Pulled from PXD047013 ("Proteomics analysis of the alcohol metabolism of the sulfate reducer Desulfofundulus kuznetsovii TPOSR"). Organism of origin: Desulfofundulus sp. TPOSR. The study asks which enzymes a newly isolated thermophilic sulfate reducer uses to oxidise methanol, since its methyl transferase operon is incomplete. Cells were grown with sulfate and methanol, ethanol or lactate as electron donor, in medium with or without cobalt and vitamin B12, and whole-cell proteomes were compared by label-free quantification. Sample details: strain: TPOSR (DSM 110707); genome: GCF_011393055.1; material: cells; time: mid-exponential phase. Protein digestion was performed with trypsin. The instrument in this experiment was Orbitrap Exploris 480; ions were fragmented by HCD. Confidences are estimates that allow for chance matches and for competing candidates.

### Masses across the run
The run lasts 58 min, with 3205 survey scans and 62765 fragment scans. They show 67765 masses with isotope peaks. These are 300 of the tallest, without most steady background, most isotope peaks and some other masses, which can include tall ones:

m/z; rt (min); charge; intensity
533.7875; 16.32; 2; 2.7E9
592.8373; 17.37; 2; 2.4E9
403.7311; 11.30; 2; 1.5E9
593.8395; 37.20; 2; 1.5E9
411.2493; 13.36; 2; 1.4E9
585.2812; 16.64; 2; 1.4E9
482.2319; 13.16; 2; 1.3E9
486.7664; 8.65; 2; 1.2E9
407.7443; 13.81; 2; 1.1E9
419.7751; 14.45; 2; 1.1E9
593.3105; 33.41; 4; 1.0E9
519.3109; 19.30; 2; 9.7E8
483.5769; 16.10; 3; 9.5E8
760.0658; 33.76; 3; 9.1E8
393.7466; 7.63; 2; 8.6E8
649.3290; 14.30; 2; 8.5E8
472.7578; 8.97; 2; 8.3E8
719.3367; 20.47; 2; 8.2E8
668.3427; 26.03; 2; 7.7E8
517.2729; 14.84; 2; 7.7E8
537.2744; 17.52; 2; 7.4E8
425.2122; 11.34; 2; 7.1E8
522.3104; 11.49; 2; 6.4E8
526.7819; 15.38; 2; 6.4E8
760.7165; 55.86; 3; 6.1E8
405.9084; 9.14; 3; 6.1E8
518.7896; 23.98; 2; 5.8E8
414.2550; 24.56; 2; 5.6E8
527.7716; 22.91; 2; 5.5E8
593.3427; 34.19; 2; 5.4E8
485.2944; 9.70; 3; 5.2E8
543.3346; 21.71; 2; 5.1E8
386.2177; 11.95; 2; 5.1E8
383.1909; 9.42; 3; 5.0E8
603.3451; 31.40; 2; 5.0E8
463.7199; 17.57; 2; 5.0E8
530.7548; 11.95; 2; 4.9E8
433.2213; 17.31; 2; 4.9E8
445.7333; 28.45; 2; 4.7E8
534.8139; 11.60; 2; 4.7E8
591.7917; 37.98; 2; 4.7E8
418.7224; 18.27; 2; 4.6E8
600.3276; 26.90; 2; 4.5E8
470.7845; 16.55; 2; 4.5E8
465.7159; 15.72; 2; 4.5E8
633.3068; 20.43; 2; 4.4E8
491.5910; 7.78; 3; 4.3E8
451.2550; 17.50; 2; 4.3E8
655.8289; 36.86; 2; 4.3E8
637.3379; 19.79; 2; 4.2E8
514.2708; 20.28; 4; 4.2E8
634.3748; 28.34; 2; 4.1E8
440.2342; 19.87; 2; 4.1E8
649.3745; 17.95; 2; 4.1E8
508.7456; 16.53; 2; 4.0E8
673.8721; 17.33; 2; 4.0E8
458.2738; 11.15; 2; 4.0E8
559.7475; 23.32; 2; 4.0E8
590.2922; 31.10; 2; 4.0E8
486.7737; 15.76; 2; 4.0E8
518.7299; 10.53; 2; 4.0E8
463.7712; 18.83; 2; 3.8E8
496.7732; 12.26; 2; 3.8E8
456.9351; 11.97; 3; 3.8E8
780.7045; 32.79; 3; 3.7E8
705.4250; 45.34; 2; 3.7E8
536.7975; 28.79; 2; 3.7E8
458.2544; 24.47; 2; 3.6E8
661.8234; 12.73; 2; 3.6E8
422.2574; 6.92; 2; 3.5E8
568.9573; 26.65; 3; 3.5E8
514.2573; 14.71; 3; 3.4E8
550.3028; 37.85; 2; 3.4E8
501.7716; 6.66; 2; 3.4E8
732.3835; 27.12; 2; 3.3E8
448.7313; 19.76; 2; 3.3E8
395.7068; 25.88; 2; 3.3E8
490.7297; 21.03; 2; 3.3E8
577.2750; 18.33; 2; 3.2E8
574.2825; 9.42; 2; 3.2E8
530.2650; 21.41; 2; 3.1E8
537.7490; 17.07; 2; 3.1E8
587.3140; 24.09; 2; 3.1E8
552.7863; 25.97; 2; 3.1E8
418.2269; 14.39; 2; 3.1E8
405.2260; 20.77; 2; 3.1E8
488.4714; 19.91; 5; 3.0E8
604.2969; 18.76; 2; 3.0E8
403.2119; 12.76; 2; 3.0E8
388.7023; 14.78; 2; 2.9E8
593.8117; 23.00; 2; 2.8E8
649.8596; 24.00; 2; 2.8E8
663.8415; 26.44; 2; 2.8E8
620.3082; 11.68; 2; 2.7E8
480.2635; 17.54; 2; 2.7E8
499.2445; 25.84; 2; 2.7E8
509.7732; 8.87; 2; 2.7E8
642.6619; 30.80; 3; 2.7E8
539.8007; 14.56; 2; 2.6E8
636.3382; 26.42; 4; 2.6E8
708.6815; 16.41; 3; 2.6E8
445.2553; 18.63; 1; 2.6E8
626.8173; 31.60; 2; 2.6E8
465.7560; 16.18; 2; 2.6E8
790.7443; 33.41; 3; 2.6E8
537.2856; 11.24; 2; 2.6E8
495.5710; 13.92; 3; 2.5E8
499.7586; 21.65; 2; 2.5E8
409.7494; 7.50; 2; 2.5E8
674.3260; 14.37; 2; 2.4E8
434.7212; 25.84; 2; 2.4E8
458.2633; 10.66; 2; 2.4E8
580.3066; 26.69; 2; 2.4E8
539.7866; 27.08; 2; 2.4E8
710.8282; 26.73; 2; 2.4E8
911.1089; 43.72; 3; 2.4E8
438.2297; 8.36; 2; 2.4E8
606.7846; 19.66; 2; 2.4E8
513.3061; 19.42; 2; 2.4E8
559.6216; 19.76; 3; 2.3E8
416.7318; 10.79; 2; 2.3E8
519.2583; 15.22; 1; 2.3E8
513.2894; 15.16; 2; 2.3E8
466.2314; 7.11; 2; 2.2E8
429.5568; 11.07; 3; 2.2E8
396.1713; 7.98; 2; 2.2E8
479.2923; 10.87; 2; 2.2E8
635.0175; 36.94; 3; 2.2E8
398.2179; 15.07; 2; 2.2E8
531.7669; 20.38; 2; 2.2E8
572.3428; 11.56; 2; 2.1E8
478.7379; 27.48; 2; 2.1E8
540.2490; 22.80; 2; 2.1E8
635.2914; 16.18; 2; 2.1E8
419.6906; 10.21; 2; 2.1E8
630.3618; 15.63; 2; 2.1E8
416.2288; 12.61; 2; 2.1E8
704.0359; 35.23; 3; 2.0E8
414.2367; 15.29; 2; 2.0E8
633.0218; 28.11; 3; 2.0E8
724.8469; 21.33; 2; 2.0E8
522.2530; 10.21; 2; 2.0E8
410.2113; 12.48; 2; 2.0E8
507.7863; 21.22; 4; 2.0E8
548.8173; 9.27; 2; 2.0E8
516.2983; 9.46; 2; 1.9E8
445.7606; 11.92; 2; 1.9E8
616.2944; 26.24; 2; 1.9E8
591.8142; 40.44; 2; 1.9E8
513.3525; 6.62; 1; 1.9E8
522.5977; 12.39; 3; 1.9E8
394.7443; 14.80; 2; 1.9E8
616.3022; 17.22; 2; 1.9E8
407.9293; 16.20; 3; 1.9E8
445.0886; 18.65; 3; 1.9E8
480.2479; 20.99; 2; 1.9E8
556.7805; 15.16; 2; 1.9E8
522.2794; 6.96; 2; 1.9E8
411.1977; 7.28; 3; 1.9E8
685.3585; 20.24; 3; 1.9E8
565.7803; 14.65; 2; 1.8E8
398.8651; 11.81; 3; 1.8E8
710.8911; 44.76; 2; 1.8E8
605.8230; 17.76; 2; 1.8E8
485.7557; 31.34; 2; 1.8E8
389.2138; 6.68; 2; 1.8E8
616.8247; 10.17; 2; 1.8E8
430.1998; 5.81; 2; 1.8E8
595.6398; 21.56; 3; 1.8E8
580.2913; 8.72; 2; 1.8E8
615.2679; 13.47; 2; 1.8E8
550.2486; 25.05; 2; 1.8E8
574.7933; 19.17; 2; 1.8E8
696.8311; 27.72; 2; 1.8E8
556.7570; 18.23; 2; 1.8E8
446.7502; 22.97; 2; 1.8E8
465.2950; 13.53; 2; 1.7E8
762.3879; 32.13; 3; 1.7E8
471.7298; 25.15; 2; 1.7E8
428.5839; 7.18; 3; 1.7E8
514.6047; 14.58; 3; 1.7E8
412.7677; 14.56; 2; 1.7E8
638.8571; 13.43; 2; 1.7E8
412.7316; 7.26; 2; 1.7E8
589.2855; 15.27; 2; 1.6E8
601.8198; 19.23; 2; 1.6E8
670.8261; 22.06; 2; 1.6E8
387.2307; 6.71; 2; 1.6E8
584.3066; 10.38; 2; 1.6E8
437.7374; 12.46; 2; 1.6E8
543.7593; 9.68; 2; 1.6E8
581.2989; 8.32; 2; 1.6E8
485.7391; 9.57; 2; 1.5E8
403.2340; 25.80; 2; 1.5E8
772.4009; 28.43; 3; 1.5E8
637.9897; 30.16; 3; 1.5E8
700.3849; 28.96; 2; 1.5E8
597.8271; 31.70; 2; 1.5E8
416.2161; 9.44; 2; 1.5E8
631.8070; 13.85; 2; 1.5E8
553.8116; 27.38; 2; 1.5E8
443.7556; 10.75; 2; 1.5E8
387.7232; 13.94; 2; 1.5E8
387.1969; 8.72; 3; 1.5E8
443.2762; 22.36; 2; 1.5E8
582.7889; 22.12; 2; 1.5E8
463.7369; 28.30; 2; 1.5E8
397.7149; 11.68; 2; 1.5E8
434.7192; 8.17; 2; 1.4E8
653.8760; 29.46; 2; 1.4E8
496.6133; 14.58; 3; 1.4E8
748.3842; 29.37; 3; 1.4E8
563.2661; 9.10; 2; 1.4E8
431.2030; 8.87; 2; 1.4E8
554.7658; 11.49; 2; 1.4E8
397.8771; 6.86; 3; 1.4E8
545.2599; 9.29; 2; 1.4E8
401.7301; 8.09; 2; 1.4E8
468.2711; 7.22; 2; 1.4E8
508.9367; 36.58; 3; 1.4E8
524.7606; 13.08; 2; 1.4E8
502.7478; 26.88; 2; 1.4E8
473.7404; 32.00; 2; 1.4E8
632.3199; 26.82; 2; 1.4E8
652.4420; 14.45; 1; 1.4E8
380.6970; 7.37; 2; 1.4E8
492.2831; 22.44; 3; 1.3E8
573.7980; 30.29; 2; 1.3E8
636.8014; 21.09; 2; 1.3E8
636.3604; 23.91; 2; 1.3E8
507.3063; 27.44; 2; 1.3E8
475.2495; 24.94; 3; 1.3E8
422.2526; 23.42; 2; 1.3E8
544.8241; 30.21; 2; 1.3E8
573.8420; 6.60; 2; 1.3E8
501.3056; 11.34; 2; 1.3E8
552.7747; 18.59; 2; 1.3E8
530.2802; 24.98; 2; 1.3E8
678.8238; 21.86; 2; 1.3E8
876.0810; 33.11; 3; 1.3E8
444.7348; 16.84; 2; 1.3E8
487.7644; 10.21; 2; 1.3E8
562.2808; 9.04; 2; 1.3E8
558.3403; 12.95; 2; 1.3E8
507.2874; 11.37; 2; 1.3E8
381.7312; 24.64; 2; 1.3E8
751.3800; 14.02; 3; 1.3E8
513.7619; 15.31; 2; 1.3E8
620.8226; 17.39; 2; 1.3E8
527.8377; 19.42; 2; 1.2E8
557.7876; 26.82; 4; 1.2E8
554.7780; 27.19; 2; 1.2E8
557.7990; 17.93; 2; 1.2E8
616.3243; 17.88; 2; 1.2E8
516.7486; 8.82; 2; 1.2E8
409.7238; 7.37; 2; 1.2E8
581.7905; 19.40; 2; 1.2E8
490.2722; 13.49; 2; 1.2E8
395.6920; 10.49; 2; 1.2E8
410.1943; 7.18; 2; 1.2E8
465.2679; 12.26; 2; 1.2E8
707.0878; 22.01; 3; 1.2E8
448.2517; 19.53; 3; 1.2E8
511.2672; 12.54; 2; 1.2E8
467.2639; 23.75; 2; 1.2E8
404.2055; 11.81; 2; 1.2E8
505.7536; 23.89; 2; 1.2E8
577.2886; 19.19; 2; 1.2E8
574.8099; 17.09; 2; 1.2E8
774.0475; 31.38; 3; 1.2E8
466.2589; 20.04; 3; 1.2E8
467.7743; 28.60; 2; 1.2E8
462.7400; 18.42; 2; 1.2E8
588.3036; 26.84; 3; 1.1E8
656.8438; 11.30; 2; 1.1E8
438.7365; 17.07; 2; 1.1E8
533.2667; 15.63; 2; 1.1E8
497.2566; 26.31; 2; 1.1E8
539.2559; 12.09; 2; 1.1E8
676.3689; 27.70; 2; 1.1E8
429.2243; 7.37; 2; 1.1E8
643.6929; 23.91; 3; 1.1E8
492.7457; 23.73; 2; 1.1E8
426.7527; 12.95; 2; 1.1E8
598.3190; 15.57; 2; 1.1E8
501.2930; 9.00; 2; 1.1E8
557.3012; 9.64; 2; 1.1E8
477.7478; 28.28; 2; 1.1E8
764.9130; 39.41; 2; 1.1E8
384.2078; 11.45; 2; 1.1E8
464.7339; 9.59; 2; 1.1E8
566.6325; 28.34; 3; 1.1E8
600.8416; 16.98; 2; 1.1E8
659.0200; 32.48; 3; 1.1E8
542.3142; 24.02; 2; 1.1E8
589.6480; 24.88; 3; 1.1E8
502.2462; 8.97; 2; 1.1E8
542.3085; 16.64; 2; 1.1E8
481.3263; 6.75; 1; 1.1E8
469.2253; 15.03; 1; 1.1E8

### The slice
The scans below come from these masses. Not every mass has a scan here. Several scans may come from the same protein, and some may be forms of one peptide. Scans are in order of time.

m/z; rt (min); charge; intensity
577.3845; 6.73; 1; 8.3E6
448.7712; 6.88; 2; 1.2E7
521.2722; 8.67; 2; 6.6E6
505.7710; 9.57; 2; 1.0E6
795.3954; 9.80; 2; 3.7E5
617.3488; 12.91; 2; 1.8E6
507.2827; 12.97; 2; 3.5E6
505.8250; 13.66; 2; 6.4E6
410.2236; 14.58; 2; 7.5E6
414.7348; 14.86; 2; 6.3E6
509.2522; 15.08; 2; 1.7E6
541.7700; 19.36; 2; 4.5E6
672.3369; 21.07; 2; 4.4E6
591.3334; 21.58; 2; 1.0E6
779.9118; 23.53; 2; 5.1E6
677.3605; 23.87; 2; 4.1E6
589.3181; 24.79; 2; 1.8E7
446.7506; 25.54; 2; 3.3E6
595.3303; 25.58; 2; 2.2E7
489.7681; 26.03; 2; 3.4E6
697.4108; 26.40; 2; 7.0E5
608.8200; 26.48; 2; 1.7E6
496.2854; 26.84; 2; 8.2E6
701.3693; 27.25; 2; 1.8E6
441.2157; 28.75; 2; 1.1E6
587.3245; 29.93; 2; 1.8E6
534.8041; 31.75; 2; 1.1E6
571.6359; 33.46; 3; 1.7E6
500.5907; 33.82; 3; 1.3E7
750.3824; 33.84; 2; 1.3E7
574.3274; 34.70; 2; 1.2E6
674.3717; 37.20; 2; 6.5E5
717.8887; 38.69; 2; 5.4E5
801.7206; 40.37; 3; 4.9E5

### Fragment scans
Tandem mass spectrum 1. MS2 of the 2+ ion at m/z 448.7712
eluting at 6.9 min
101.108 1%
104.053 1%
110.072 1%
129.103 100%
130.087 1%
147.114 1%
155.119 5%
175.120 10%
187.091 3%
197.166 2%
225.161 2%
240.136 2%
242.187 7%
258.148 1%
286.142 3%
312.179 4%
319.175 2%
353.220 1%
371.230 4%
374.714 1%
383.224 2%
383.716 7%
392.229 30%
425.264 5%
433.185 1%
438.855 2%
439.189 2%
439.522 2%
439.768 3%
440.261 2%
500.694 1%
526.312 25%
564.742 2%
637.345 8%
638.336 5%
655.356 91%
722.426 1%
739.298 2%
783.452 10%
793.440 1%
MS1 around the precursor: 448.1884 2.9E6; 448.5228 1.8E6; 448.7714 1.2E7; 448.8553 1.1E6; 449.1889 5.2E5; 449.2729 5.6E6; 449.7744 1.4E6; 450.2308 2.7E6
Explained peaks:
ion	m/z
y1 +R	175.120
y2 +H	312.179
y3 +L	425.264
y4 +T	526.312
y5 +E	655.356
y6 +K	783.452
y6 2+	392.229
b2 +LK	242.187
b3 +E	371.230
b6 +TLH	722.426
y5-H2O	637.345
y5-H2O 2+	319.175
y6-H2O 2+	383.224
y6-NH3 2+	383.716
b2-NH3	225.161
b3-H2O	353.220
prec-H2O 2+	439.768
prec-NH3 2+	440.261
int. KE-H2O	240.136
int. KE	258.148
imm. K	101.108
imm. H	110.072
First choice: LKETLHR
Assignment confidence: 0.99

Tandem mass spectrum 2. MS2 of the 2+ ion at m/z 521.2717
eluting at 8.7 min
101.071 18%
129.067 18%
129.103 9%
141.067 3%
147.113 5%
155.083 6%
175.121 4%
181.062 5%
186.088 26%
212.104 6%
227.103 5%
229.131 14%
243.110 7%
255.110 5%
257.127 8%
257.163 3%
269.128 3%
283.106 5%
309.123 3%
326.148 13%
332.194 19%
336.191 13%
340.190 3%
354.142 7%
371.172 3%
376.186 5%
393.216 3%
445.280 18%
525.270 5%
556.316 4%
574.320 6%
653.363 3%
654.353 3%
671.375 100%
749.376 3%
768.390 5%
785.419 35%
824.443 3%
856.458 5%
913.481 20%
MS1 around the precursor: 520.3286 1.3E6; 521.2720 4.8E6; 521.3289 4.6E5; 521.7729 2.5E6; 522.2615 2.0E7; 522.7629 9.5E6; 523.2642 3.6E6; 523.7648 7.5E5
Explained peaks:
ion	m/z
y1 +K	147.113
y3 +GQ	332.194
y4 +I	445.280
y5 +E	574.320
y6 +P	671.375
y6 2+	336.191
y7 +N	785.419
y7 2+	393.216
y8 +A	856.458
y9 +G	913.481
b2 +GA	129.067
b3 +G	186.088
b4 +A	257.127
b5 +N	371.172
y1-H2O	129.103
y2-H2O	257.163
y5-H2O	556.316
y6-H2O	653.363
y6-NH3	654.353
y7-NH3	768.390
b5-NH3	354.142
a2	101.071
a4	229.131
int. NP	212.104
int. PE	227.103
int. GAN	243.110
int. PEI	340.190
int. PEIGQ	525.270
First choice: GAGANPEIGQK
Assignment confidence: 0.99

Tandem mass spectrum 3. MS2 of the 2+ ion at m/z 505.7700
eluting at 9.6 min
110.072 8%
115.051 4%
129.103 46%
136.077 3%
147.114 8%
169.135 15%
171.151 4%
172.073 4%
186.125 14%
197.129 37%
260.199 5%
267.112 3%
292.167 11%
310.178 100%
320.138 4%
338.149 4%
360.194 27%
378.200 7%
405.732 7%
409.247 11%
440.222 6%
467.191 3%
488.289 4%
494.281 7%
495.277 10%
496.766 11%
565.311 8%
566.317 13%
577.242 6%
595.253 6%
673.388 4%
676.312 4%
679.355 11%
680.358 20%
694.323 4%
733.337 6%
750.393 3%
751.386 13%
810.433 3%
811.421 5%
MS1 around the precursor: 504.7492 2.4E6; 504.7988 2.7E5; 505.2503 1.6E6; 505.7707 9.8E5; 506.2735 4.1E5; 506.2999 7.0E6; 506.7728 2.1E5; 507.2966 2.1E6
Explained peaks:
ion	m/z
y2 +KL	260.199
y6	673.388
y7 2+ +H	405.732
b3 +EAH	338.149
b4 +E	467.191
b5 +Q	595.253
b6 +V	694.323
b8 2+ +GK	440.222
b3-H2O	320.138
b5-H2O	577.242
b6-H2O	676.312
b7-H2O	733.337
prec-H2O 2+	496.766
imm. H	110.072
First choice: EAHEQVGKL
Assignment confidence: 0.99

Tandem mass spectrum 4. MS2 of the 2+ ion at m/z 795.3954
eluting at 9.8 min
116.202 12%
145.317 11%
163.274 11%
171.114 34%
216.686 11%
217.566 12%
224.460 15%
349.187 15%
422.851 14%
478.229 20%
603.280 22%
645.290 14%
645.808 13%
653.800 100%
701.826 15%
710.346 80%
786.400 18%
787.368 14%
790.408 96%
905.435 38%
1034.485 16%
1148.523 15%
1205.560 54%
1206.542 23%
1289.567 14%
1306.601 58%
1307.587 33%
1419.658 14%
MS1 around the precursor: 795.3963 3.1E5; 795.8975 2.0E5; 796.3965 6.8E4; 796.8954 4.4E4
Explained peaks:
ion	m/z
y3 +SSR	349.187
y4 +E	478.229
y7 +PSK	790.408
y8 +D	905.435
y9 +E	1034.485
y10 +N	1148.523
y11 +G	1205.560
y11 2+	603.280
y12 +T	1306.601
y12 2+	653.800
y13 +I	1419.658
y13 2+	710.346
b2 +AV	171.114
y12-NH3	1289.567
y12-NH3 2+	645.290
y13-NH3 2+	701.826
prec-H2O 2+	786.400
First choice: AVITGNEDPSKESSR
Assignment confidence: 0.99

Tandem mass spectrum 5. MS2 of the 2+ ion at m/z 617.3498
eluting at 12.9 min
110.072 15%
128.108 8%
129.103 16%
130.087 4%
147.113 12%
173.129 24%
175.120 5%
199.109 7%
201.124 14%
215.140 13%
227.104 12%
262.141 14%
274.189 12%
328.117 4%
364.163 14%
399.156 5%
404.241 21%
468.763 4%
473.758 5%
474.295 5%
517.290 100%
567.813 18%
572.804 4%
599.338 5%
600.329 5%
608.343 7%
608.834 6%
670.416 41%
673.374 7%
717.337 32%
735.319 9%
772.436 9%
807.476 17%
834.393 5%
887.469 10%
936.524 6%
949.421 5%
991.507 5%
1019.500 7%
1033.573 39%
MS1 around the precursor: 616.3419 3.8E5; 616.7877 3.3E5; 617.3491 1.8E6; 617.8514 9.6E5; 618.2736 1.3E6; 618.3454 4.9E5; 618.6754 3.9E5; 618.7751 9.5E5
Explained peaks:
ion	m/z
y1 +K	147.113
y2 +D	262.141
y4 +LV	474.295
y6 +PV	670.416
y7 +H	807.476
y7 2+	404.241
y8 +E	936.524
y8 2+	468.763
y9 +P	1033.573
y9 2+	517.290
y10 2+ +T	567.813
b2 +VT	201.124
y1-H2O	129.103
y1-NH3	130.087
a2	173.129
prec-H2O 2+	608.343
prec-NH3 2+	608.834
int. TP	199.109
int. PE	227.104
int. PEH	364.163
int. PEHPVL	673.374
imm. H	110.072
First choice: VTPEHPVLVDK
Assignment confidence: 0.99

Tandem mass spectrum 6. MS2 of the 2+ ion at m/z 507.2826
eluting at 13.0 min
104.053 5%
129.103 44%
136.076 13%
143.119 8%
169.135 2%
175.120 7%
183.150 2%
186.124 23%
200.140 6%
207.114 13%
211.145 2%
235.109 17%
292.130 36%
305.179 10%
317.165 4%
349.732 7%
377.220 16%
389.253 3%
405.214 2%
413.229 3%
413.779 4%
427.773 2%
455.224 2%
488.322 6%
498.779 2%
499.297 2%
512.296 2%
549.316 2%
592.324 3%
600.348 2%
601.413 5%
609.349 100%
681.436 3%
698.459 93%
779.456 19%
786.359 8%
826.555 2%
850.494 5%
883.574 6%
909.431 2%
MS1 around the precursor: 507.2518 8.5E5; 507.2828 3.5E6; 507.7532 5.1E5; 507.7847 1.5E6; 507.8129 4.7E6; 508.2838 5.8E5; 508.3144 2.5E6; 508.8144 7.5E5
Explained peaks:
ion	m/z
y1 +R	175.120
y3 +TH	413.229
y4 +V	512.296
y5 +P	609.349
y5 2+	305.179
y7 +GI	779.456
y8 +A	850.494
b2 +YA	235.109
b3 +G	292.130
b4 +I	405.214
y5-NH3	592.324
a2	207.114
a4	377.220
int. IP-CO	183.150
int. IP	211.145
imm. Y	136.076
First choice: YAGIPVTHR
Assignment confidence: 0.99

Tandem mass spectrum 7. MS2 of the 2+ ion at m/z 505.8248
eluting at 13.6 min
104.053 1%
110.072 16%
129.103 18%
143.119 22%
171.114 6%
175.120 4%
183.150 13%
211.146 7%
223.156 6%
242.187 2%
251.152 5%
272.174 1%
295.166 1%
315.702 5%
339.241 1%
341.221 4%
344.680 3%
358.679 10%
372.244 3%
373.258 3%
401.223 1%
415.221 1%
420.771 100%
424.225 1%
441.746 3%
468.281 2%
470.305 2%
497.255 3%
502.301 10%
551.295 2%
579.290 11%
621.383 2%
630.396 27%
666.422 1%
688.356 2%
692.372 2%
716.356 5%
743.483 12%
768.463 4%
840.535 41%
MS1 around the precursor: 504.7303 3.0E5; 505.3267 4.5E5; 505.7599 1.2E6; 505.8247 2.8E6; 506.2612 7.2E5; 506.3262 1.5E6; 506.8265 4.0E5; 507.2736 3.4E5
Explained peaks:
ion	m/z
y1 +R	175.120
y3 +VV	373.258
y4 +E	502.301
y5 +K	630.396
y5 2+	315.702
y6 +L	743.483
y6 2+	372.244
y7 +P	840.535
y7 2+	420.771
y8 2+ +V	470.305
b2 +AV	171.114
a2	143.119
int. PL-CO	183.150
int. PL	211.146
int. LK	242.187
int. PLK	339.241
int. PLKE	468.281
int. PLKEVV	666.422
First choice: AVPLKEVVR
Assignment confidence: 0.99

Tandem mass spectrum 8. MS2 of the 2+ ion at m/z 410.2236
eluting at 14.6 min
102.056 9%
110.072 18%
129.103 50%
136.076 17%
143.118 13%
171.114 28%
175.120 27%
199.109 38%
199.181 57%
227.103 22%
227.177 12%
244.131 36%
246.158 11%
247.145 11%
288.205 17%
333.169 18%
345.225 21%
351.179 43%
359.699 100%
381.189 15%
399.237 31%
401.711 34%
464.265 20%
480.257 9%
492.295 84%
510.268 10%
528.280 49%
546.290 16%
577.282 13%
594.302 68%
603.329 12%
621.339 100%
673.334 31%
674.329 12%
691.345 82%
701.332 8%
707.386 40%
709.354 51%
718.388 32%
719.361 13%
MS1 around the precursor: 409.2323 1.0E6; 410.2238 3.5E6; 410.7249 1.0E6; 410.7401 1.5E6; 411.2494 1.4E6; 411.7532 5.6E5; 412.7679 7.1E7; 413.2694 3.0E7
Explained peaks:
ion	m/z
y1 +R	175.120
y2 +A	246.158
y3 +V	345.225
y4 +F	492.295
y5 +E	621.339
y6 +P	718.388
y6 2+	359.699
b2 +TP	199.109
y5-H2O	603.329
a2	171.114
prec-NH3 2+	401.711
int. PE	227.103
int. FV	247.145
imm. E	102.056
First choice: TPEFVAR
Assignment confidence: 0.90
Other candidates: TPEGIFR (0.05)

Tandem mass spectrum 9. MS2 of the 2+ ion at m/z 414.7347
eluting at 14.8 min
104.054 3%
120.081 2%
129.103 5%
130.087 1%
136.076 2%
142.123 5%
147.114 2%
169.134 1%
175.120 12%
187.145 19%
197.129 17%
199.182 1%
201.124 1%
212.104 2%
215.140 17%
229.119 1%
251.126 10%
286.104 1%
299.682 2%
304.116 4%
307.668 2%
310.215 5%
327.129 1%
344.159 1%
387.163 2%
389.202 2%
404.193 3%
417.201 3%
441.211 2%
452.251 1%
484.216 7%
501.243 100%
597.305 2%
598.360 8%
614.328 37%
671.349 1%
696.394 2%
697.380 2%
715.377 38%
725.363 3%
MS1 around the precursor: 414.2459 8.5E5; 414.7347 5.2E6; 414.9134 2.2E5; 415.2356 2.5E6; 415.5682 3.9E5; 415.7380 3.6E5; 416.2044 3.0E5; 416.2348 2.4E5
Explained peaks:
ion	m/z
y1 +R	175.120
y3 +ND	404.193
y4 +P	501.243
y4 2+	251.126
y5 +I	614.328
y5 2+	307.668
y6 +T	715.377
b2 +IT	215.140
y3-NH3	387.163
y4-NH3	484.216
y5-NH3	597.305
b2-H2O	197.129
b3-H2O	310.215
a2	187.145
int. PN	212.104
int. PND	327.129
First choice: ITIPNDR
Assignment confidence: 0.99

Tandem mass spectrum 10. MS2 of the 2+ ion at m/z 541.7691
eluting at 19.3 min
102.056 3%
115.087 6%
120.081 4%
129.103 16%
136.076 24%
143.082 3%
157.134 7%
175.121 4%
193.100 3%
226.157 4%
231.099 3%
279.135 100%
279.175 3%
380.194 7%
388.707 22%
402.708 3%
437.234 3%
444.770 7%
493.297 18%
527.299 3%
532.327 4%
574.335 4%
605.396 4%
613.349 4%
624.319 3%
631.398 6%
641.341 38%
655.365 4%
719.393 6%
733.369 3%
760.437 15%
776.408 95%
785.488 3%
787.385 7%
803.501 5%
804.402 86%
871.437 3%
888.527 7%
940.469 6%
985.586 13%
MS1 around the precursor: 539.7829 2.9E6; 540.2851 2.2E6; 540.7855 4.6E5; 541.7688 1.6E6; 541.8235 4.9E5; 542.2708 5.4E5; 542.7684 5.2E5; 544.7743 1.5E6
Explained peaks:
ion	m/z
y2 +PY	279.135
y7	940.469
b2 +AA	143.082
b5 +LRD	527.299
b6 +N	641.341
b7 +Y	804.402
b7 2+	402.708
b6-NH3	624.319
b7-NH3	787.385
a2	115.087
a6	613.349
a7	776.408
imm. Y	136.076
First choice: AALRDNYPY
Assignment confidence: 0.95

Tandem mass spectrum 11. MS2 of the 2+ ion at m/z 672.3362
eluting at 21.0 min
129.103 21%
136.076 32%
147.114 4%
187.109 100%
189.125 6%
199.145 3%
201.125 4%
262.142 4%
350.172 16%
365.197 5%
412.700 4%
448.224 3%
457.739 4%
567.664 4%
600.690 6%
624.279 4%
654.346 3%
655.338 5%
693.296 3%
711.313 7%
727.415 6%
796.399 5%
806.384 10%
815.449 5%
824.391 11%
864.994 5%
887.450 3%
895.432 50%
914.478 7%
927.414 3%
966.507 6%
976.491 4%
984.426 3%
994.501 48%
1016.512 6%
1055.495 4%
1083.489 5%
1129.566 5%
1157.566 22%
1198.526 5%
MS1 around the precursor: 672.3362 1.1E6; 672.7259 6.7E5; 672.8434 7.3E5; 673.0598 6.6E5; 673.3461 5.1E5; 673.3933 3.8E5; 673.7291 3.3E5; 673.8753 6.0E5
Explained peaks:
ion	m/z
y2 +PA	187.109
y3 +Y	350.172
b4	365.197
b7 +SGD	624.279
b8 +S	711.313
b9 +I	824.391
b9 2+	412.700
b10 +A	895.432
b10 2+	448.224
b11 +V	994.501
b12 +Y	1157.566
b8-H2O	693.296
b9-H2O	806.384
b11-H2O	976.491
a9	796.399
a11	966.507
a12	1129.566
int. SI	201.125
imm. Y	136.076
First choice: AGVHSGDSIAVYPA
Assignment confidence: 0.99

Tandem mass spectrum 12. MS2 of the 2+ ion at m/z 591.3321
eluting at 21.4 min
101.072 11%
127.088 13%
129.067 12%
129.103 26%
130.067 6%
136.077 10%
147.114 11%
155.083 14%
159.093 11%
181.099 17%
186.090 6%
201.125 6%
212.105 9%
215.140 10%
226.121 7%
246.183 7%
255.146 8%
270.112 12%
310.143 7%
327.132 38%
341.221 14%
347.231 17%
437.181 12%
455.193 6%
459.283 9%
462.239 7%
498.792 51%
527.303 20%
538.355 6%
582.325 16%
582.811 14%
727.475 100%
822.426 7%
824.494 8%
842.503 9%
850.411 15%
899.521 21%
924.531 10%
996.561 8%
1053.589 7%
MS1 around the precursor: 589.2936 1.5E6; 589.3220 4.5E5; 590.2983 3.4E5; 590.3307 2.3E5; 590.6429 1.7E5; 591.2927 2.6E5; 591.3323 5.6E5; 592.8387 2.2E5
Explained peaks:
ion	m/z
y1 +K	147.114
y2 +V	246.183
y3 +T	347.231
y7	727.475
y8 +D	842.503
y9 +G	899.521
y10 +P	996.561
y10 2+	498.792
y11 +G	1053.589
y11 2+	527.303
b2 +GA	129.067
b3 +G	186.090
b6 +PGD	455.193
y1-H2O	129.103
y8-H2O	824.494
b6-H2O	437.181
a2	101.072
prec-H2O 2+	582.325
prec-NH3 2+	582.811
int. GP-CO	127.088
int. GP	155.083
int. TV	201.125
int. GPG	212.105
int. IT	215.140
int. AGP	226.121
int. PGD	270.112
int. GPGD	327.132
First choice: GAGPGDPGLITVK
Assignment confidence: 0.90
Other candidates: GAGPGDPGLLTVK (0.10)

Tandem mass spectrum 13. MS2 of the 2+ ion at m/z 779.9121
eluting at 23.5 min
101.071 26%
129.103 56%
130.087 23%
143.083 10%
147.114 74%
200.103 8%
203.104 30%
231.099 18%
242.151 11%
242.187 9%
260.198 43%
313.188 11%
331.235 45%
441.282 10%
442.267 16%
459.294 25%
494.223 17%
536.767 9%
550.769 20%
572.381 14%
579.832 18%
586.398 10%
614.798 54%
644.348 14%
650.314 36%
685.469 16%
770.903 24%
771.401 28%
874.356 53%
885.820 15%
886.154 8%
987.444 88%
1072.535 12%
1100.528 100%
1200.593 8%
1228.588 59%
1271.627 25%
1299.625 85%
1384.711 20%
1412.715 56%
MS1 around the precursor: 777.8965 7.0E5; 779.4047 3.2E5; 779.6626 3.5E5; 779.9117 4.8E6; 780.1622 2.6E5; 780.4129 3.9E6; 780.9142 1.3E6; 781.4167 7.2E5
Explained peaks:
ion	m/z
y1 +K	147.114
y2 +L	260.198
y3 +A	331.235
y4 +Q	459.294
y5 +I	572.381
y6 +I	685.469
y10 2+	579.832
y11 2+ +E	644.348
b2 +AA	143.083
b8	874.356
b9 +I	987.444
b9 2+	494.223
b10 +I	1100.528
b10 2+	550.769
b11 +Q	1228.588
b11 2+	614.798
b12 +A	1299.625
b12 2+	650.314
b13 +L	1412.715
y1-H2O	129.103
y1-NH3	130.087
y2-H2O	242.187
y4-H2O	441.282
y4-NH3	442.267
a10	1072.535
a11	1200.593
a12	1271.627
a13	1384.711
prec-H2O 2+	770.903
prec-NH3 2+	771.401
int. QA	200.103
int. IQ	242.151
int. IQA	313.188
imm. Q	101.071
First choice: AAEESRDDIIQALK
Assignment confidence: 0.99

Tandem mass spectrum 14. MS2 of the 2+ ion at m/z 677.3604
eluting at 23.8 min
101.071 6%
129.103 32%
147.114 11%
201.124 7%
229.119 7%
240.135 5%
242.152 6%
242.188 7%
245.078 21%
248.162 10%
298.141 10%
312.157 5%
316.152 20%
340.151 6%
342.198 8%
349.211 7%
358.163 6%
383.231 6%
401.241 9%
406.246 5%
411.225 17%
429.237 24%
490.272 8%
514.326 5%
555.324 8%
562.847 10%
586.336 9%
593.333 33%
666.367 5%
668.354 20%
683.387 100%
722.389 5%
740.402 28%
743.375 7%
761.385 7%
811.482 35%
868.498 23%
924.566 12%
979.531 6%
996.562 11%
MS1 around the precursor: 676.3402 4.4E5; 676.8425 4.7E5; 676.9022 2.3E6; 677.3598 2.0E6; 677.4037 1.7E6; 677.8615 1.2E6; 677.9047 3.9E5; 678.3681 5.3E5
Explained peaks:
ion	m/z
y1 +K	147.114
y2 +T	248.162
y3 +T	349.211
y5 +PF	593.333
y6 +F	740.402
y7 +K	868.498
y8 +Q	996.562
y9 2+ +I	555.324
b2 +ED	245.078
b3 +I	358.163
b6 +QKF	761.385
y1-H2O	129.103
y6-H2O	722.389
y8-NH3	979.531
y8-NH3 2+	490.272
b3-H2O	340.151
b6-H2O	743.375
prec-H2O 2+	668.354
imm. Q	101.071
First choice: EDIQKFPFTTK
Assignment confidence: 0.99

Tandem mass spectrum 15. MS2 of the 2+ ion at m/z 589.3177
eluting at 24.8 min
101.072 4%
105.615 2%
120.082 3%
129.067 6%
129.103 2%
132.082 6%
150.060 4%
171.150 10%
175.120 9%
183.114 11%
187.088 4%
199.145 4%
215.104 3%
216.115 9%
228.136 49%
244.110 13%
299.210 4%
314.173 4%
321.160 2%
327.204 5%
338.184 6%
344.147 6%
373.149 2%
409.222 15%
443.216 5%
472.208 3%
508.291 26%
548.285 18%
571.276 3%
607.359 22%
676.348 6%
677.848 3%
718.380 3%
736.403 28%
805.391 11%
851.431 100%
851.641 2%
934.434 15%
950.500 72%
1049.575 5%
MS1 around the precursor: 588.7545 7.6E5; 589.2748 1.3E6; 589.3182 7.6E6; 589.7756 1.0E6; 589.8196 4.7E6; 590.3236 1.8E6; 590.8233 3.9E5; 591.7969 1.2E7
Explained peaks:
ion	m/z
y1 +R	175.120
y2 +Y	338.184
y3 +A	409.222
y4 +V	508.291
y5 +V	607.359
y6 +E	736.403
y7 +D	851.431
y8 +V	950.500
y9 +V	1049.575
b2 +GA	129.067
b3 +V	228.136
b4 +V	327.204
b6 +DE	571.276
y2-NH3	321.160
a2	101.072
a4	299.210
int. VV-CO	171.150
int. VV	199.145
int. VD	215.104
int. VVD	314.173
int. VDE	344.147
int. VVDE	443.216
First choice: GAVVDEVVAYR
Assignment confidence: 0.99

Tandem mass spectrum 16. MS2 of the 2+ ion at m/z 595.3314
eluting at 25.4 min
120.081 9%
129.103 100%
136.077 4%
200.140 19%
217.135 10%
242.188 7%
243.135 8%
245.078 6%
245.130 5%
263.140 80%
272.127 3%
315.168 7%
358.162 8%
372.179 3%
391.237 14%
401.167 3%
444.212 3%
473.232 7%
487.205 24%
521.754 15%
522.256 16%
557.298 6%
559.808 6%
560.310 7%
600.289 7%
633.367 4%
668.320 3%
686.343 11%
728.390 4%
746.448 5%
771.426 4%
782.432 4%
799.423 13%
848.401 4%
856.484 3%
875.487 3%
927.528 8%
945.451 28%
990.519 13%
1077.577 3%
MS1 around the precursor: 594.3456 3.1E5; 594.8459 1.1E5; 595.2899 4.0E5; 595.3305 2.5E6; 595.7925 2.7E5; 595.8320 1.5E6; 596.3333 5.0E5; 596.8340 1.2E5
Explained peaks:
ion	m/z
y2 +PF	263.140
y3 +K	391.237
y5 +EI	633.367
y6 +L	746.448
y7 +E	875.487
y8 +D	990.519
y9 2+ +K	559.808
b2 +AK	200.140
b3 +D	315.168
b4 +E	444.212
b5 +L	557.298
b6 +E	686.343
b7 +I	799.423
b8 +K	927.528
y2-H2O	245.130
a7	771.426
int. IK	242.188
int. EL	243.135
int. DE	245.078
int. DEL	358.162
int. ELE	372.179
int. DELE	487.205
imm. F	120.081
y9 2+ M+1	560.310
First choice: AKDELEIKPF
Assignment confidence: 0.99

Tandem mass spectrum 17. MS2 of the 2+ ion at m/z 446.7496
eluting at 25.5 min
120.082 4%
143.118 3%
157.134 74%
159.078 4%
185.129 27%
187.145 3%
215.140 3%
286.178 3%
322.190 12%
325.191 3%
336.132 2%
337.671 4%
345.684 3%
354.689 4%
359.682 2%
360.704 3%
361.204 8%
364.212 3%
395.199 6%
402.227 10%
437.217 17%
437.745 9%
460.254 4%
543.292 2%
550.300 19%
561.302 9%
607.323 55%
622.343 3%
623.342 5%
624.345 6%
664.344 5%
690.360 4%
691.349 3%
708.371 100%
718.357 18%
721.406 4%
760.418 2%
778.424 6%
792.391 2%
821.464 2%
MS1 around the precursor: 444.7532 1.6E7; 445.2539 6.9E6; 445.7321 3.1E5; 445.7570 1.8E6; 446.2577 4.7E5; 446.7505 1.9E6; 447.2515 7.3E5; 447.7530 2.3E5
Explained peaks:
ion	m/z
y2 +RF	322.190
y3 +D	437.217
y4 +I	550.300
y5 +G	607.323
y6 +T	708.371
y6 2+	354.689
y7 +L	821.464
b2 +AL	185.129
b3 +T	286.178
b7 2+	364.212
y6-H2O	690.360
y6-NH3	691.349
y6-H2O 2+	345.684
y7-H2O 2+	402.227
b4-H2O	325.191
a2	157.134
prec-H2O 2+	437.745
int. TG	159.078
int. LT-CO	187.145
int. LT	215.140
imm. F	120.082
First choice: ALTGIDRF
Assignment confidence: 0.99

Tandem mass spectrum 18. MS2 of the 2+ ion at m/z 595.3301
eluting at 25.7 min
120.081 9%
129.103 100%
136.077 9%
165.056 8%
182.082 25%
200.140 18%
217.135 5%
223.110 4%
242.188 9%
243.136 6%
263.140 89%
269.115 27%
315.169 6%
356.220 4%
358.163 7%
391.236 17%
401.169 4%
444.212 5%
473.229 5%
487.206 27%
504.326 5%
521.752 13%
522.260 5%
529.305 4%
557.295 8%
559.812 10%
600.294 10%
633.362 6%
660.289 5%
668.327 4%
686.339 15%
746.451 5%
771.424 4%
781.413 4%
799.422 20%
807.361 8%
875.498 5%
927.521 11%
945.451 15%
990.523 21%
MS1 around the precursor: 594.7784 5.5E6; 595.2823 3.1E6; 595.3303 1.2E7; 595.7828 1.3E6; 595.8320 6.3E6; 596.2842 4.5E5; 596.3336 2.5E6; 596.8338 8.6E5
The same precursor as scan 16 and at about the same time. Recurring here: scan 16's b8, y2, y3, y5, y6, y7, y8 and y9 2+.
Explained peaks:
ion	m/z
y2 +PF	263.140
y3 +K	391.236
y4 +I	504.326
y5 +E	633.362
y6 +L	746.451
y7 +E	875.498
y8 +D	990.523
y9 2+ +K	559.812
b2 +AK	200.140
b3 +D	315.169
b4 +E	444.212
b5 +L	557.295
b6 +E	686.339
b7 +I	799.422
b8 +K	927.521
b6-H2O	668.327
b7-H2O	781.413
a5	529.305
int. IK	242.188
int. EL	243.136
int. LEI	356.220
int. DEL	358.163
int. DELE	487.206
imm. F	120.081
First choice: AKDELEIKPF
Assignment confidence: 0.99

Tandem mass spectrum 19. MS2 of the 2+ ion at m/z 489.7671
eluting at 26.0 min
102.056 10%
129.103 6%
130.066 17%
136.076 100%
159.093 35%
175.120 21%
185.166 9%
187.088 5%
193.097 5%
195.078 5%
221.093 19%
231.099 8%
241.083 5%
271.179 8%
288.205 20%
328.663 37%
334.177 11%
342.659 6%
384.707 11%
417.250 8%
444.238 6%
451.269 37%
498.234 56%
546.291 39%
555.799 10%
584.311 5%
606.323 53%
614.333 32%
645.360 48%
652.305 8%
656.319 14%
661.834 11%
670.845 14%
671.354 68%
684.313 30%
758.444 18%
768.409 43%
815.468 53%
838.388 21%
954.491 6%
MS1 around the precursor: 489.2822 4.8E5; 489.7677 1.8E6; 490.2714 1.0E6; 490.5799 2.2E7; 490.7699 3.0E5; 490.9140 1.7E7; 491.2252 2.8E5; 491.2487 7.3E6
Explained peaks:
ion	m/z
y1 +R	175.120
y2 +L	288.205
y3 +E	417.250
y4 +E	546.291
y5 +V	645.360
y6 +L	758.444
y7 +G	815.468
b2 +YG	221.093
b3 +L	334.177
y2-NH3	271.179
a2	193.097
imm. E	102.056
imm. Y	136.076
First choice: YGLVEELR
Assignment confidence: 0.99

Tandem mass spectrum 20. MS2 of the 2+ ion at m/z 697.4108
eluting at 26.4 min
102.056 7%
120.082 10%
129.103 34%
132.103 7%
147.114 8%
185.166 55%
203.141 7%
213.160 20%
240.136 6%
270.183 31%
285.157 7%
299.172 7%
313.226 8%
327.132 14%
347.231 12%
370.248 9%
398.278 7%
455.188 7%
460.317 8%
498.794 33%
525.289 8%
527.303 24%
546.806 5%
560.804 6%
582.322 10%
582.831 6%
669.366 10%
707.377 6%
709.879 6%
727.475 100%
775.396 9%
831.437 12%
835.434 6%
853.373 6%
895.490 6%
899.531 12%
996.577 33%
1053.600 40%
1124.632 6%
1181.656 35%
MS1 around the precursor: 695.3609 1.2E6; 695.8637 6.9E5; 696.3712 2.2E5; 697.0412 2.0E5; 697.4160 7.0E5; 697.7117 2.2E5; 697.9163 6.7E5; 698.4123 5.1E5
Against scan 12, this peptide measures about 212.16 Da heavier. Shared peaks include scan 12's y1, y3, y7, y9, y10, y10 2+, y11 and y11 2+.
Explained peaks:
ion	m/z
y1 +K	147.114
y3 +TV	347.231
y4 +I	460.317
y7 +PGL	727.475
y9 +GD	899.531
y10 +P	996.577
y10 2+	498.794
y11 +G	1053.600
y11 2+	527.303
y12 +A	1124.632
y13 +G	1181.656
b2 +LV	213.160
b3 +G	270.183
y1-H2O	129.103
y13-H2O 2+	582.322
a2	185.166
int. VGAG	285.157
int. GPGD	327.132
First choice: LVGAGPGDPGLITVK
Assignment confidence: 0.90
Other candidates: LVGAGPGDPGLLTVK (0.10)

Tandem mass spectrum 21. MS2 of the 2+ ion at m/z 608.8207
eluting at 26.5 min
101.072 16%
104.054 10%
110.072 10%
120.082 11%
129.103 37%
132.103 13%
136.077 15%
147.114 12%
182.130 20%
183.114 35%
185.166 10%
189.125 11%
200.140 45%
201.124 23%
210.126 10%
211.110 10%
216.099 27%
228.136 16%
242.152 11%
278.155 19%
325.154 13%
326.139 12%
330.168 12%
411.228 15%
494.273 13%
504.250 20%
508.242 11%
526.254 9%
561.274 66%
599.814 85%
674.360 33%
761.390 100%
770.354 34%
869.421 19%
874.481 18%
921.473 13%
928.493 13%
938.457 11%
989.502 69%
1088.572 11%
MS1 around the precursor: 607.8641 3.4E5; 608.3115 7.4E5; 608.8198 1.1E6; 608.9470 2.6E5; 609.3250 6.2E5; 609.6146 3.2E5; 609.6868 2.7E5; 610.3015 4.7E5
Explained peaks:
ion	m/z
y1 +K	147.114
y2 +M	278.155
y4 +PE	504.250
y5 +G	561.274
y6 +L	674.360
y7 +S	761.390
y8 +I	874.481
y9 +D	989.502
y10 +V	1088.572
b2 +QV	228.136
y1-H2O	129.103
b2-H2O	210.126
b2-NH3	211.110
b3-H2O	325.154
b3-NH3	326.139
b5-NH3	526.254
b9-H2O	921.473
a1	101.072
a2	200.140
prec-H2O 2+	599.814
int. IS-H2O	183.114
int. IS	201.124
imm. M	104.054
First choice: QVDISLGPEMK
Assignment confidence: 0.99

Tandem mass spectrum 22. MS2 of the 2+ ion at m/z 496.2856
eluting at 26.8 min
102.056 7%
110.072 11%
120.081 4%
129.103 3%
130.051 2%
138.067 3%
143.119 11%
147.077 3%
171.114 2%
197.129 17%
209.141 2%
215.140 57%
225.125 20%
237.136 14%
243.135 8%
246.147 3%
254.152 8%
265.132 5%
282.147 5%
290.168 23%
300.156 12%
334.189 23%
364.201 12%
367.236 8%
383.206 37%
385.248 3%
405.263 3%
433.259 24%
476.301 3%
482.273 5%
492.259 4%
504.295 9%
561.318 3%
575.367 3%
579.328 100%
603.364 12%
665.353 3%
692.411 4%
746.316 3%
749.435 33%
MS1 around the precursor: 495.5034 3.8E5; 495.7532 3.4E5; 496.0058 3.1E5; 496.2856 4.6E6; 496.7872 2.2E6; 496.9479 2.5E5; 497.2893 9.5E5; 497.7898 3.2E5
Explained peaks:
ion	m/z
y1 +Q	147.077
y2 +V	246.147
y3 +H	383.206
y4 +V	482.273
y5 +P	579.328
y5 2+	290.168
y6 +L	692.411
y7 +G	749.435
b2 +EL	243.135
b3 +G	300.156
y1-NH3	130.051
b2-H2O	225.125
b3-H2O	282.147
a1	102.056
a2	215.140
int. LG-CO	143.119
int. LG	171.114
int. PV	197.129
int. VH-CO	209.141
int. VH	237.136
int. PVH	334.189
int. GLPV	367.236
int. PVHV	433.259
imm. H	110.072
First choice: ELGLPVHVQ
Assignment confidence: 0.99

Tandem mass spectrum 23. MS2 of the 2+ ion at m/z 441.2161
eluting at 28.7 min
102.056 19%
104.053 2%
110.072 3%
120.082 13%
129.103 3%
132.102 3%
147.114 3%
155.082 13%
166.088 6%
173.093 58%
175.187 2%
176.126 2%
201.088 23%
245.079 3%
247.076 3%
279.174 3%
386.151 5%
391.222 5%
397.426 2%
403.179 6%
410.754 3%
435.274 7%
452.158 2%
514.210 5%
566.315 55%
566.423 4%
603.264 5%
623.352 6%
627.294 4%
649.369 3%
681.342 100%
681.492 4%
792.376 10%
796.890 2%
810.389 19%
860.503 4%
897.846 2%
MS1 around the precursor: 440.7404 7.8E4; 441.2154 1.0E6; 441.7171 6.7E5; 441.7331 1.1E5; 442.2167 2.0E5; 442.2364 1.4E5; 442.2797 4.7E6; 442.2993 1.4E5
Explained peaks:
ion	m/z
y1 +F	166.088
y2 +L	279.174
y3 +R	435.274
y4 +M	566.315
y5 +D	681.342
y6 +E	810.389
b2 +AE	201.088
b5 +DMR	603.264
y6-H2O	792.376
a2	173.093
int. ED	245.079
int. DM	247.076
int. DMR	403.179
imm. E	102.056
imm. M	104.053
imm. F	120.082
First choice: AEDMRLF
Assignment confidence: 0.99

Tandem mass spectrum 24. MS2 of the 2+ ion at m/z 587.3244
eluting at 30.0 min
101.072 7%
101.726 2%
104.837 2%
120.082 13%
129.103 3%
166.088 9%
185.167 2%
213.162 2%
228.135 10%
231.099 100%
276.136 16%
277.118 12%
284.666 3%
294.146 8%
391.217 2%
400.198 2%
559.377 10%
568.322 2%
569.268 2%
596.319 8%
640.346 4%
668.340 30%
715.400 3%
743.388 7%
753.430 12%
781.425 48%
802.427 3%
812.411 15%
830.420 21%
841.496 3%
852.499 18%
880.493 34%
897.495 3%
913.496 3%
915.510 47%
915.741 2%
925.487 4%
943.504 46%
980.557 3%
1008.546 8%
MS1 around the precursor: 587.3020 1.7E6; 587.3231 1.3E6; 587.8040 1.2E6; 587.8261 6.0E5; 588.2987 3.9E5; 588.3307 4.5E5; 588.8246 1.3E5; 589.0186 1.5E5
Explained peaks:
ion	m/z
y1 +F	166.088
y2 +Q	294.146
b5	569.268
b6 +V	668.340
b7 +I	781.425
b7 2+	391.217
b8 +V	880.493
b9 +Q	1008.546
y2-NH3	277.118
b5-H2O 2+	276.136
a6	640.346
a7	753.430
a8	852.499
a9	980.557
imm. Q	101.072
imm. F	120.082
First choice: ERPEGVIVQF
Assignment confidence: 0.90

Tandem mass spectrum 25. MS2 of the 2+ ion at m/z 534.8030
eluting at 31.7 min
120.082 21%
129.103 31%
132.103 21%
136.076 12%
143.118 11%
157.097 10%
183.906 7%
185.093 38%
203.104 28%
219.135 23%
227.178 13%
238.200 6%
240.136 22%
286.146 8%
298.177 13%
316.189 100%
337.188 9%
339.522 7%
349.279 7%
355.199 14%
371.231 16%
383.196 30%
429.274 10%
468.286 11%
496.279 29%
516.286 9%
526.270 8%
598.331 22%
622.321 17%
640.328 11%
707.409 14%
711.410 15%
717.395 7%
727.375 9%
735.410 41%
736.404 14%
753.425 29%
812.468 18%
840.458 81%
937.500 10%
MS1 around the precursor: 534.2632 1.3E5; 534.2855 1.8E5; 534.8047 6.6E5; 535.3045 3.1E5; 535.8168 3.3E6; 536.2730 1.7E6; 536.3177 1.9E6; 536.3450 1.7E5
Explained peaks:
ion	m/z
y1 +L	132.103
y2 +S	219.135
y3 +P	316.189
y4 +L	429.274
b3 +EKP	355.199
b6 +DGL	640.328
b7 +L	753.425
b9 +PS	937.500
y3-H2O	298.177
b2-H2O	240.136
b3-H2O	337.188
b6-H2O	622.321
b7-H2O	735.410
int. PS-CO	157.097
int. PS	185.093
int. LL	227.178
int. PDGL	383.196
int. PDGLL	496.279
First choice: EKPDGLLPSL
Assignment confidence: 0.99

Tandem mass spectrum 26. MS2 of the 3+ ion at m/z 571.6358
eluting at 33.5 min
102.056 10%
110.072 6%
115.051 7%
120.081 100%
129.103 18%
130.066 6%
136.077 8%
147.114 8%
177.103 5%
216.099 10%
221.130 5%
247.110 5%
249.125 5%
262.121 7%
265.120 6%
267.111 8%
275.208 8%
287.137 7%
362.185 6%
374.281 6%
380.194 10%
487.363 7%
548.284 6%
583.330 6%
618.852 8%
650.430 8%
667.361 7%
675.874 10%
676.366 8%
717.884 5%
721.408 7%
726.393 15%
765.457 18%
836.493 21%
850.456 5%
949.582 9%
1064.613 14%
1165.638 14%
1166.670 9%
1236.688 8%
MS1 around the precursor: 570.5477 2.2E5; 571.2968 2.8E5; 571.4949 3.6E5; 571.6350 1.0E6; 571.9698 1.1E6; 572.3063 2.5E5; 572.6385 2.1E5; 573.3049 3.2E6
Explained peaks:
ion	m/z
y1 +K	147.114
y2 +K	275.208
y3 +V	374.281
y4 +L	487.363
y5 +Y	650.430
y6 +D	765.457
y7 +A	836.493
y8 +L	949.582
y9 +D	1064.613
y10 +T	1165.638
y10 2+	583.330
y11 +A	1236.688
y11 2+	618.852
y12 2+ +N	675.874
y13 2+ +T	726.393
b2 +GG	115.051
b3 +F	262.121
y1-H2O	129.103
y12-NH3 2+	667.361
y13-NH3 2+	717.884
int. TN	216.099
int. FT-CO	221.130
int. FT	249.125
int. TNA	287.137
imm. F	120.081
imm. Y	136.077
First choice: GGFTNATDLADYLVKK
Assignment confidence: 0.99

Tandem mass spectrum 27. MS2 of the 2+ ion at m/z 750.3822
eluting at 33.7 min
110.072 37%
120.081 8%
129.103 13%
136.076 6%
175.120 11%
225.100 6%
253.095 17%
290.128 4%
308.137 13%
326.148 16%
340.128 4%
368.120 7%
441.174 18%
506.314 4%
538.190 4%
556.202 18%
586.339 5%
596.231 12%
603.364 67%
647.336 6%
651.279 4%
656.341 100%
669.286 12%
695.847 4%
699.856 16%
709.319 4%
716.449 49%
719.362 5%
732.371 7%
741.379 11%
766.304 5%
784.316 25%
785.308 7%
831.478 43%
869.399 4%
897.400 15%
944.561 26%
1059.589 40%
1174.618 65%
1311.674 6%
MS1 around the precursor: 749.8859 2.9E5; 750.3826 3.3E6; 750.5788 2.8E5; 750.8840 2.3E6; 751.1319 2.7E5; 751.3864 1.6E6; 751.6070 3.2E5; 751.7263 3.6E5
Explained peaks:
ion	m/z
y1 +R	175.120
y4 +AFL	506.314
y5 +P	603.364
y6 +I	716.449
y7 +D	831.478
y8 +L	944.561
y9 +D	1059.589
y10 +D	1174.618
y11 +H	1311.674
y11 2+	656.341
y12 2+ +S	699.856
b3 +TSH	326.148
b4 +D	441.174
b5 +D	556.202
b6 +L	669.286
b7 +D	784.316
b8 +I	897.400
y5-NH3	586.339
y11-H2O 2+	647.336
b3-H2O	308.137
b5-H2O	538.190
b6-H2O	651.279
b7-H2O	766.304
a8	869.399
prec-H2O 2+	741.379
int. SH	225.100
int. HD	253.095
int. SHD	340.128
int. HDD	368.120
imm. H	110.072
imm. F	120.081
First choice: TSHDDLDIPAFLR
Assignment confidence: 0.99

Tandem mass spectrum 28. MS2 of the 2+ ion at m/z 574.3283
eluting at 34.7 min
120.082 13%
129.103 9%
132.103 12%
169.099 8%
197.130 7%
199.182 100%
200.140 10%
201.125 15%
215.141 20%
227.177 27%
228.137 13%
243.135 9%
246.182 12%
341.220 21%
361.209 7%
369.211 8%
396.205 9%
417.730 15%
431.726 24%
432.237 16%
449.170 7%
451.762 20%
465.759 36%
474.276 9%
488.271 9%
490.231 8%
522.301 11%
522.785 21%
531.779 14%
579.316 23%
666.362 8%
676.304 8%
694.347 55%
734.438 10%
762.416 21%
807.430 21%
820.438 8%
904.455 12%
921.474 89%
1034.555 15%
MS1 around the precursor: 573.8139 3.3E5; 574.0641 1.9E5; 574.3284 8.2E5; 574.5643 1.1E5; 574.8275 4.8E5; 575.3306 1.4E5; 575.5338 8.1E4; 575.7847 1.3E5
Explained peaks:
ion	m/z
y2 +VK	246.182
y3 +D	361.209
y5 +FA	579.316
y6 +D	694.347
y7 +L	807.430
y8 +N	921.474
y9 +I	1034.555
b2 +LI	227.177
b3 +N	341.220
y1-H2O	129.103
y8-NH3	904.455
a2	199.182
int. IN-CO	200.140
int. IN	228.137
int. DFAD	449.170
int. NLDF	490.231
imm. F	120.082
First choice: LINLDFADVK
Assignment confidence: 0.90

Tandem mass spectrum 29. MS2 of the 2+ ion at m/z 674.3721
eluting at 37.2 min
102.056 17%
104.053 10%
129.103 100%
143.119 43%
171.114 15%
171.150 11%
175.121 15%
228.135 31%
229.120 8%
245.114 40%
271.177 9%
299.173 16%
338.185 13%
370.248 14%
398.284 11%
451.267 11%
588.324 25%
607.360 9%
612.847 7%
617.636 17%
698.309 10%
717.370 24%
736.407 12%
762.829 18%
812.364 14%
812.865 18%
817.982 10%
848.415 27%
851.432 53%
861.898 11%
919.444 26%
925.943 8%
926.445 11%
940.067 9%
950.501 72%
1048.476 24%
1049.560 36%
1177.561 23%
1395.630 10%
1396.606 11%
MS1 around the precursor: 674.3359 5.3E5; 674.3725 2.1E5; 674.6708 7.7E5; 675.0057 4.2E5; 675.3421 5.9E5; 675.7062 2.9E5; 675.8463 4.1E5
Compared with scan 15, this peptide measures about 170.11 Da heavier. The peaks in common include scan 15's y1, y2, y5, y6, y7, y8 and y9. Moved by the same mass: scan 15's b2 to 299.173 (b4 here).
Explained peaks:
ion	m/z
y1 +R	175.121
y2 +Y	338.185
y5 +VVA	607.360
y6 +E	736.407
y7 +D	851.432
y8 +V	950.501
y9 +V	1049.560
b2 +GL	171.114
b3 +G	228.135
b4 +A	299.173
a2	143.119
a4	271.177
imm. E	102.056
First choice: GLGAVVDEVVAYR
Assignment confidence: 0.99

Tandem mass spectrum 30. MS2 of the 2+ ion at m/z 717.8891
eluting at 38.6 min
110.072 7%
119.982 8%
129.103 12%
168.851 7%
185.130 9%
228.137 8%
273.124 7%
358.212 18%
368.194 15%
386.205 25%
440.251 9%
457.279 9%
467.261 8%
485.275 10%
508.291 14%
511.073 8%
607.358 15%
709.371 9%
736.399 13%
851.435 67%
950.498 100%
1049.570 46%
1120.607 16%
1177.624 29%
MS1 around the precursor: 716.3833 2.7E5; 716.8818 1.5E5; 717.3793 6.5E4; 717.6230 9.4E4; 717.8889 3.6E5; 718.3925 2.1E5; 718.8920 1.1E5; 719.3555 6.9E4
Relative to scan 29, the neutral mass is about 87.03 Da heavier. Recurring here: that scan's y5, y6, y7, y8 and y9. Moved by the same mass: scan 29's b4 to 386.205 (b5 here).
Explained peaks:
ion	m/z
y4	508.291
y5 +V	607.358
y6 +E	736.399
y7 +D	851.435
y8 +V	950.498
y9 +V	1049.570
y10 +A	1120.607
y11 +G	1177.624
b5	386.205
b6 +V	485.275
b5-H2O	368.194
b6-H2O	467.261
a5	358.212
a6	457.279
prec-NH3 2+	709.371
int. GLG	228.137
First choice: SGLGAVVDEVVAYR
Assignment confidence: 0.99

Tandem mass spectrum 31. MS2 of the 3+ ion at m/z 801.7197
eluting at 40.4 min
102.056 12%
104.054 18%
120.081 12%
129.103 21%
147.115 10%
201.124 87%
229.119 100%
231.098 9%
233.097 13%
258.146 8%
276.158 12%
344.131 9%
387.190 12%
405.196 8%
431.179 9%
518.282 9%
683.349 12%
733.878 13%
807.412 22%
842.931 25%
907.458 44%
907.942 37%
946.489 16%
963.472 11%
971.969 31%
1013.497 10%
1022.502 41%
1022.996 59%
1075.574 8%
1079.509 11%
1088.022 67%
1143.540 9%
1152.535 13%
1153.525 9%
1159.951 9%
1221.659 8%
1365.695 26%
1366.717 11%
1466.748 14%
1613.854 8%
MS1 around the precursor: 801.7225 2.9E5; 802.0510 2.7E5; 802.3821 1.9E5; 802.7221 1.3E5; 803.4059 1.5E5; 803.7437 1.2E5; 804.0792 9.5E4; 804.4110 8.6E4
Explained peaks:
ion	m/z
y1 +K	147.115
y2 +E	276.158
y3 +E	405.196
y4 +L	518.282
y8	946.489
y10 +FK	1221.659
y12 +GS	1365.695
y12 2+	683.349
y13 +T	1466.748
y13 2+	733.878
y14 2+ +F	807.412
y15 2+ +A	842.931
y16 2+ +E	907.458
y17 2+ +E	971.969
y18 2+ +T	1022.502
y19 2+ +M	1088.022
y20 2+ +E	1152.535
b2 +VE	229.119
y1-H2O	129.103
y2-H2O	258.146
y3-H2O	387.190
y17-NH3 2+	963.472
y18-H2O 2+	1013.497
y19-NH3 2+	1079.509
y20-H2O 2+	1143.540
a2	201.124
int. TE	231.098
int. MT	233.097
int. TEEA	431.179
imm. E	102.056
imm. M	104.054
imm. F	120.081
y18 2+ M+1	1022.996
First choice: VEMTEEAFTGSFKDLEALEEK
Assignment confidence: 0.99

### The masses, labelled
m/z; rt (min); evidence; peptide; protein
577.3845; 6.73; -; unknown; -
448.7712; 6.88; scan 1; LKETLHR; Phenylacetate-coenzyme A ligase (A0A1M6KAR2)
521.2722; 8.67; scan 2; GAGANPEIGQK; ftsZ
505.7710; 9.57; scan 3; EAHEQVGKL; argH
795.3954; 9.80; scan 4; AVITGNEDPSKESSR; uroporphyrinogen-III C-methyltransferase (A0A1M6L736)
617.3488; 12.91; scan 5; VTPEHPVLVDK; carB
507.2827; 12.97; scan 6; YAGIPVTHR; uroporphyrinogen-III C-methyltransferase (A0A1M6L736)
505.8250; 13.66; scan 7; AVPLKEVVR; Phenylacetate-coenzyme A ligase (A0A1M6KAR2)
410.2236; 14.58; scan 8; TPEFVAR; carB
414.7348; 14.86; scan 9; ITIPNDR; ftsZ
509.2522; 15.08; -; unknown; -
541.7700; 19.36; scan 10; AALRDNYPY; Phenylacetate-coenzyme A ligase (A0A1M6KAR2)
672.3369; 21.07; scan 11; AGVHSGDSIAVYPA; carB
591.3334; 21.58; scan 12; GAGPGDPGLITVK; uroporphyrinogen-III C-methyltransferase (A0A1M6L736)
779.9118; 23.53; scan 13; AAEESRDDIIQALK; ftsZ
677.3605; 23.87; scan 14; EDIQKFPFTTK; Phenylacetate-coenzyme A ligase (A0A1M6KAR2)
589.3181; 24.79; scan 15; GAVVDEVVAYR; uroporphyrinogen-III C-methyltransferase (A0A1M6L736)
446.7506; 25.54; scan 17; ALTGIDRF; carB
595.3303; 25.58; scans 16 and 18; AKDELEIKPF; ftsZ
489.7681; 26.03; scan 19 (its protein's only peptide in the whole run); YGLVEELR; Xaa-Pro aminopeptidase (A0A1M6GIC1) (rests on one peptide)
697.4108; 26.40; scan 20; LVGAGPGDPGLITVK; uroporphyrinogen-III C-methyltransferase (A0A1M6L736)
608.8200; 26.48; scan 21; QVDISLGPEMK; carB
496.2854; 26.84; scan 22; ELGLPVHVQ; uroporphyrinogen-III C-methyltransferase (A0A1M6L736)
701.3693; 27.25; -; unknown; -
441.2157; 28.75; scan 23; AEDMRLF; carB
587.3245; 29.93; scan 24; ERPEGVIVQF; carB
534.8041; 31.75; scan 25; EKPDGLLPSL; carB
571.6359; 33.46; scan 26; GGFTNATDLADYLVKK; argH
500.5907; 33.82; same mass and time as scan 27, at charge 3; TSHDDLDIPAFLR; ftsZ
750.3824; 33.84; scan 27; TSHDDLDIPAFLR; ftsZ
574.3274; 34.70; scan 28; LINLDFADVK; ftsZ
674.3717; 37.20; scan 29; GLGAVVDEVVAYR; uroporphyrinogen-III C-methyltransferase (A0A1M6L736)
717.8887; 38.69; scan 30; SGLGAVVDEVVAYR; uroporphyrinogen-III C-methyltransferase (A0A1M6L736)
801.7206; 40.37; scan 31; VEMTEEAFTGSFKDLEALEEK; Phenylacetate-coenzyme A ligase (A0A1M6KAR2)

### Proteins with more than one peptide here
- Scans 1, 7, 10, 14 and 31: 5 peptides of Phenylacetate-coenzyme A ligase (SAMN02745219_02829, A0A1M6KAR2, Desulfofundulus thermosubterraneus). These scans cover residues 23-29, 55-74, 78-86 and 373-393 of its 434 residues.
- Scans 2, 9, 13, 16, 18, 27 and 28: 6 peptides of Cell division protein FtsZ (ftsZ, A0A1M6CE60, Desulfofundulus thermosubterraneus). These scans cover residues 70-94, 162-168, 206-215 and 325-347 of its 350 residues.
- Scans 3 and 26: 2 peptides of Argininosuccinate lyase (argH, A0A1M6E606, Desulfofundulus thermosubterraneus). These scans cover residues 362-377 and 383-391 of its 458 residues.
- Scans 4, 6, 12, 15, 20, 22, 29 and 30: 8 peptides of uroporphyrinogen-III C-methyltransferase (SAMN02745219_03068, A0A1M6L736, Desulfofundulus thermosubterraneus). These scans cover residues 8-22, 127-135, 142-156, 401-414 and 479-487 of its 514 residues.
- Scans 5, 8, 11, 17, 21, 23, 24 and 25: 8 peptides of Carbamoyl phosphate synthase large chain (carB, A0A1M6BTE4, Desulfofundulus thermosubterraneus). These scans cover residues 68-74, 79-88, 425-431, 448-455, 626-635, 737-747, 777-790 and 896-906 of its 1071 residues.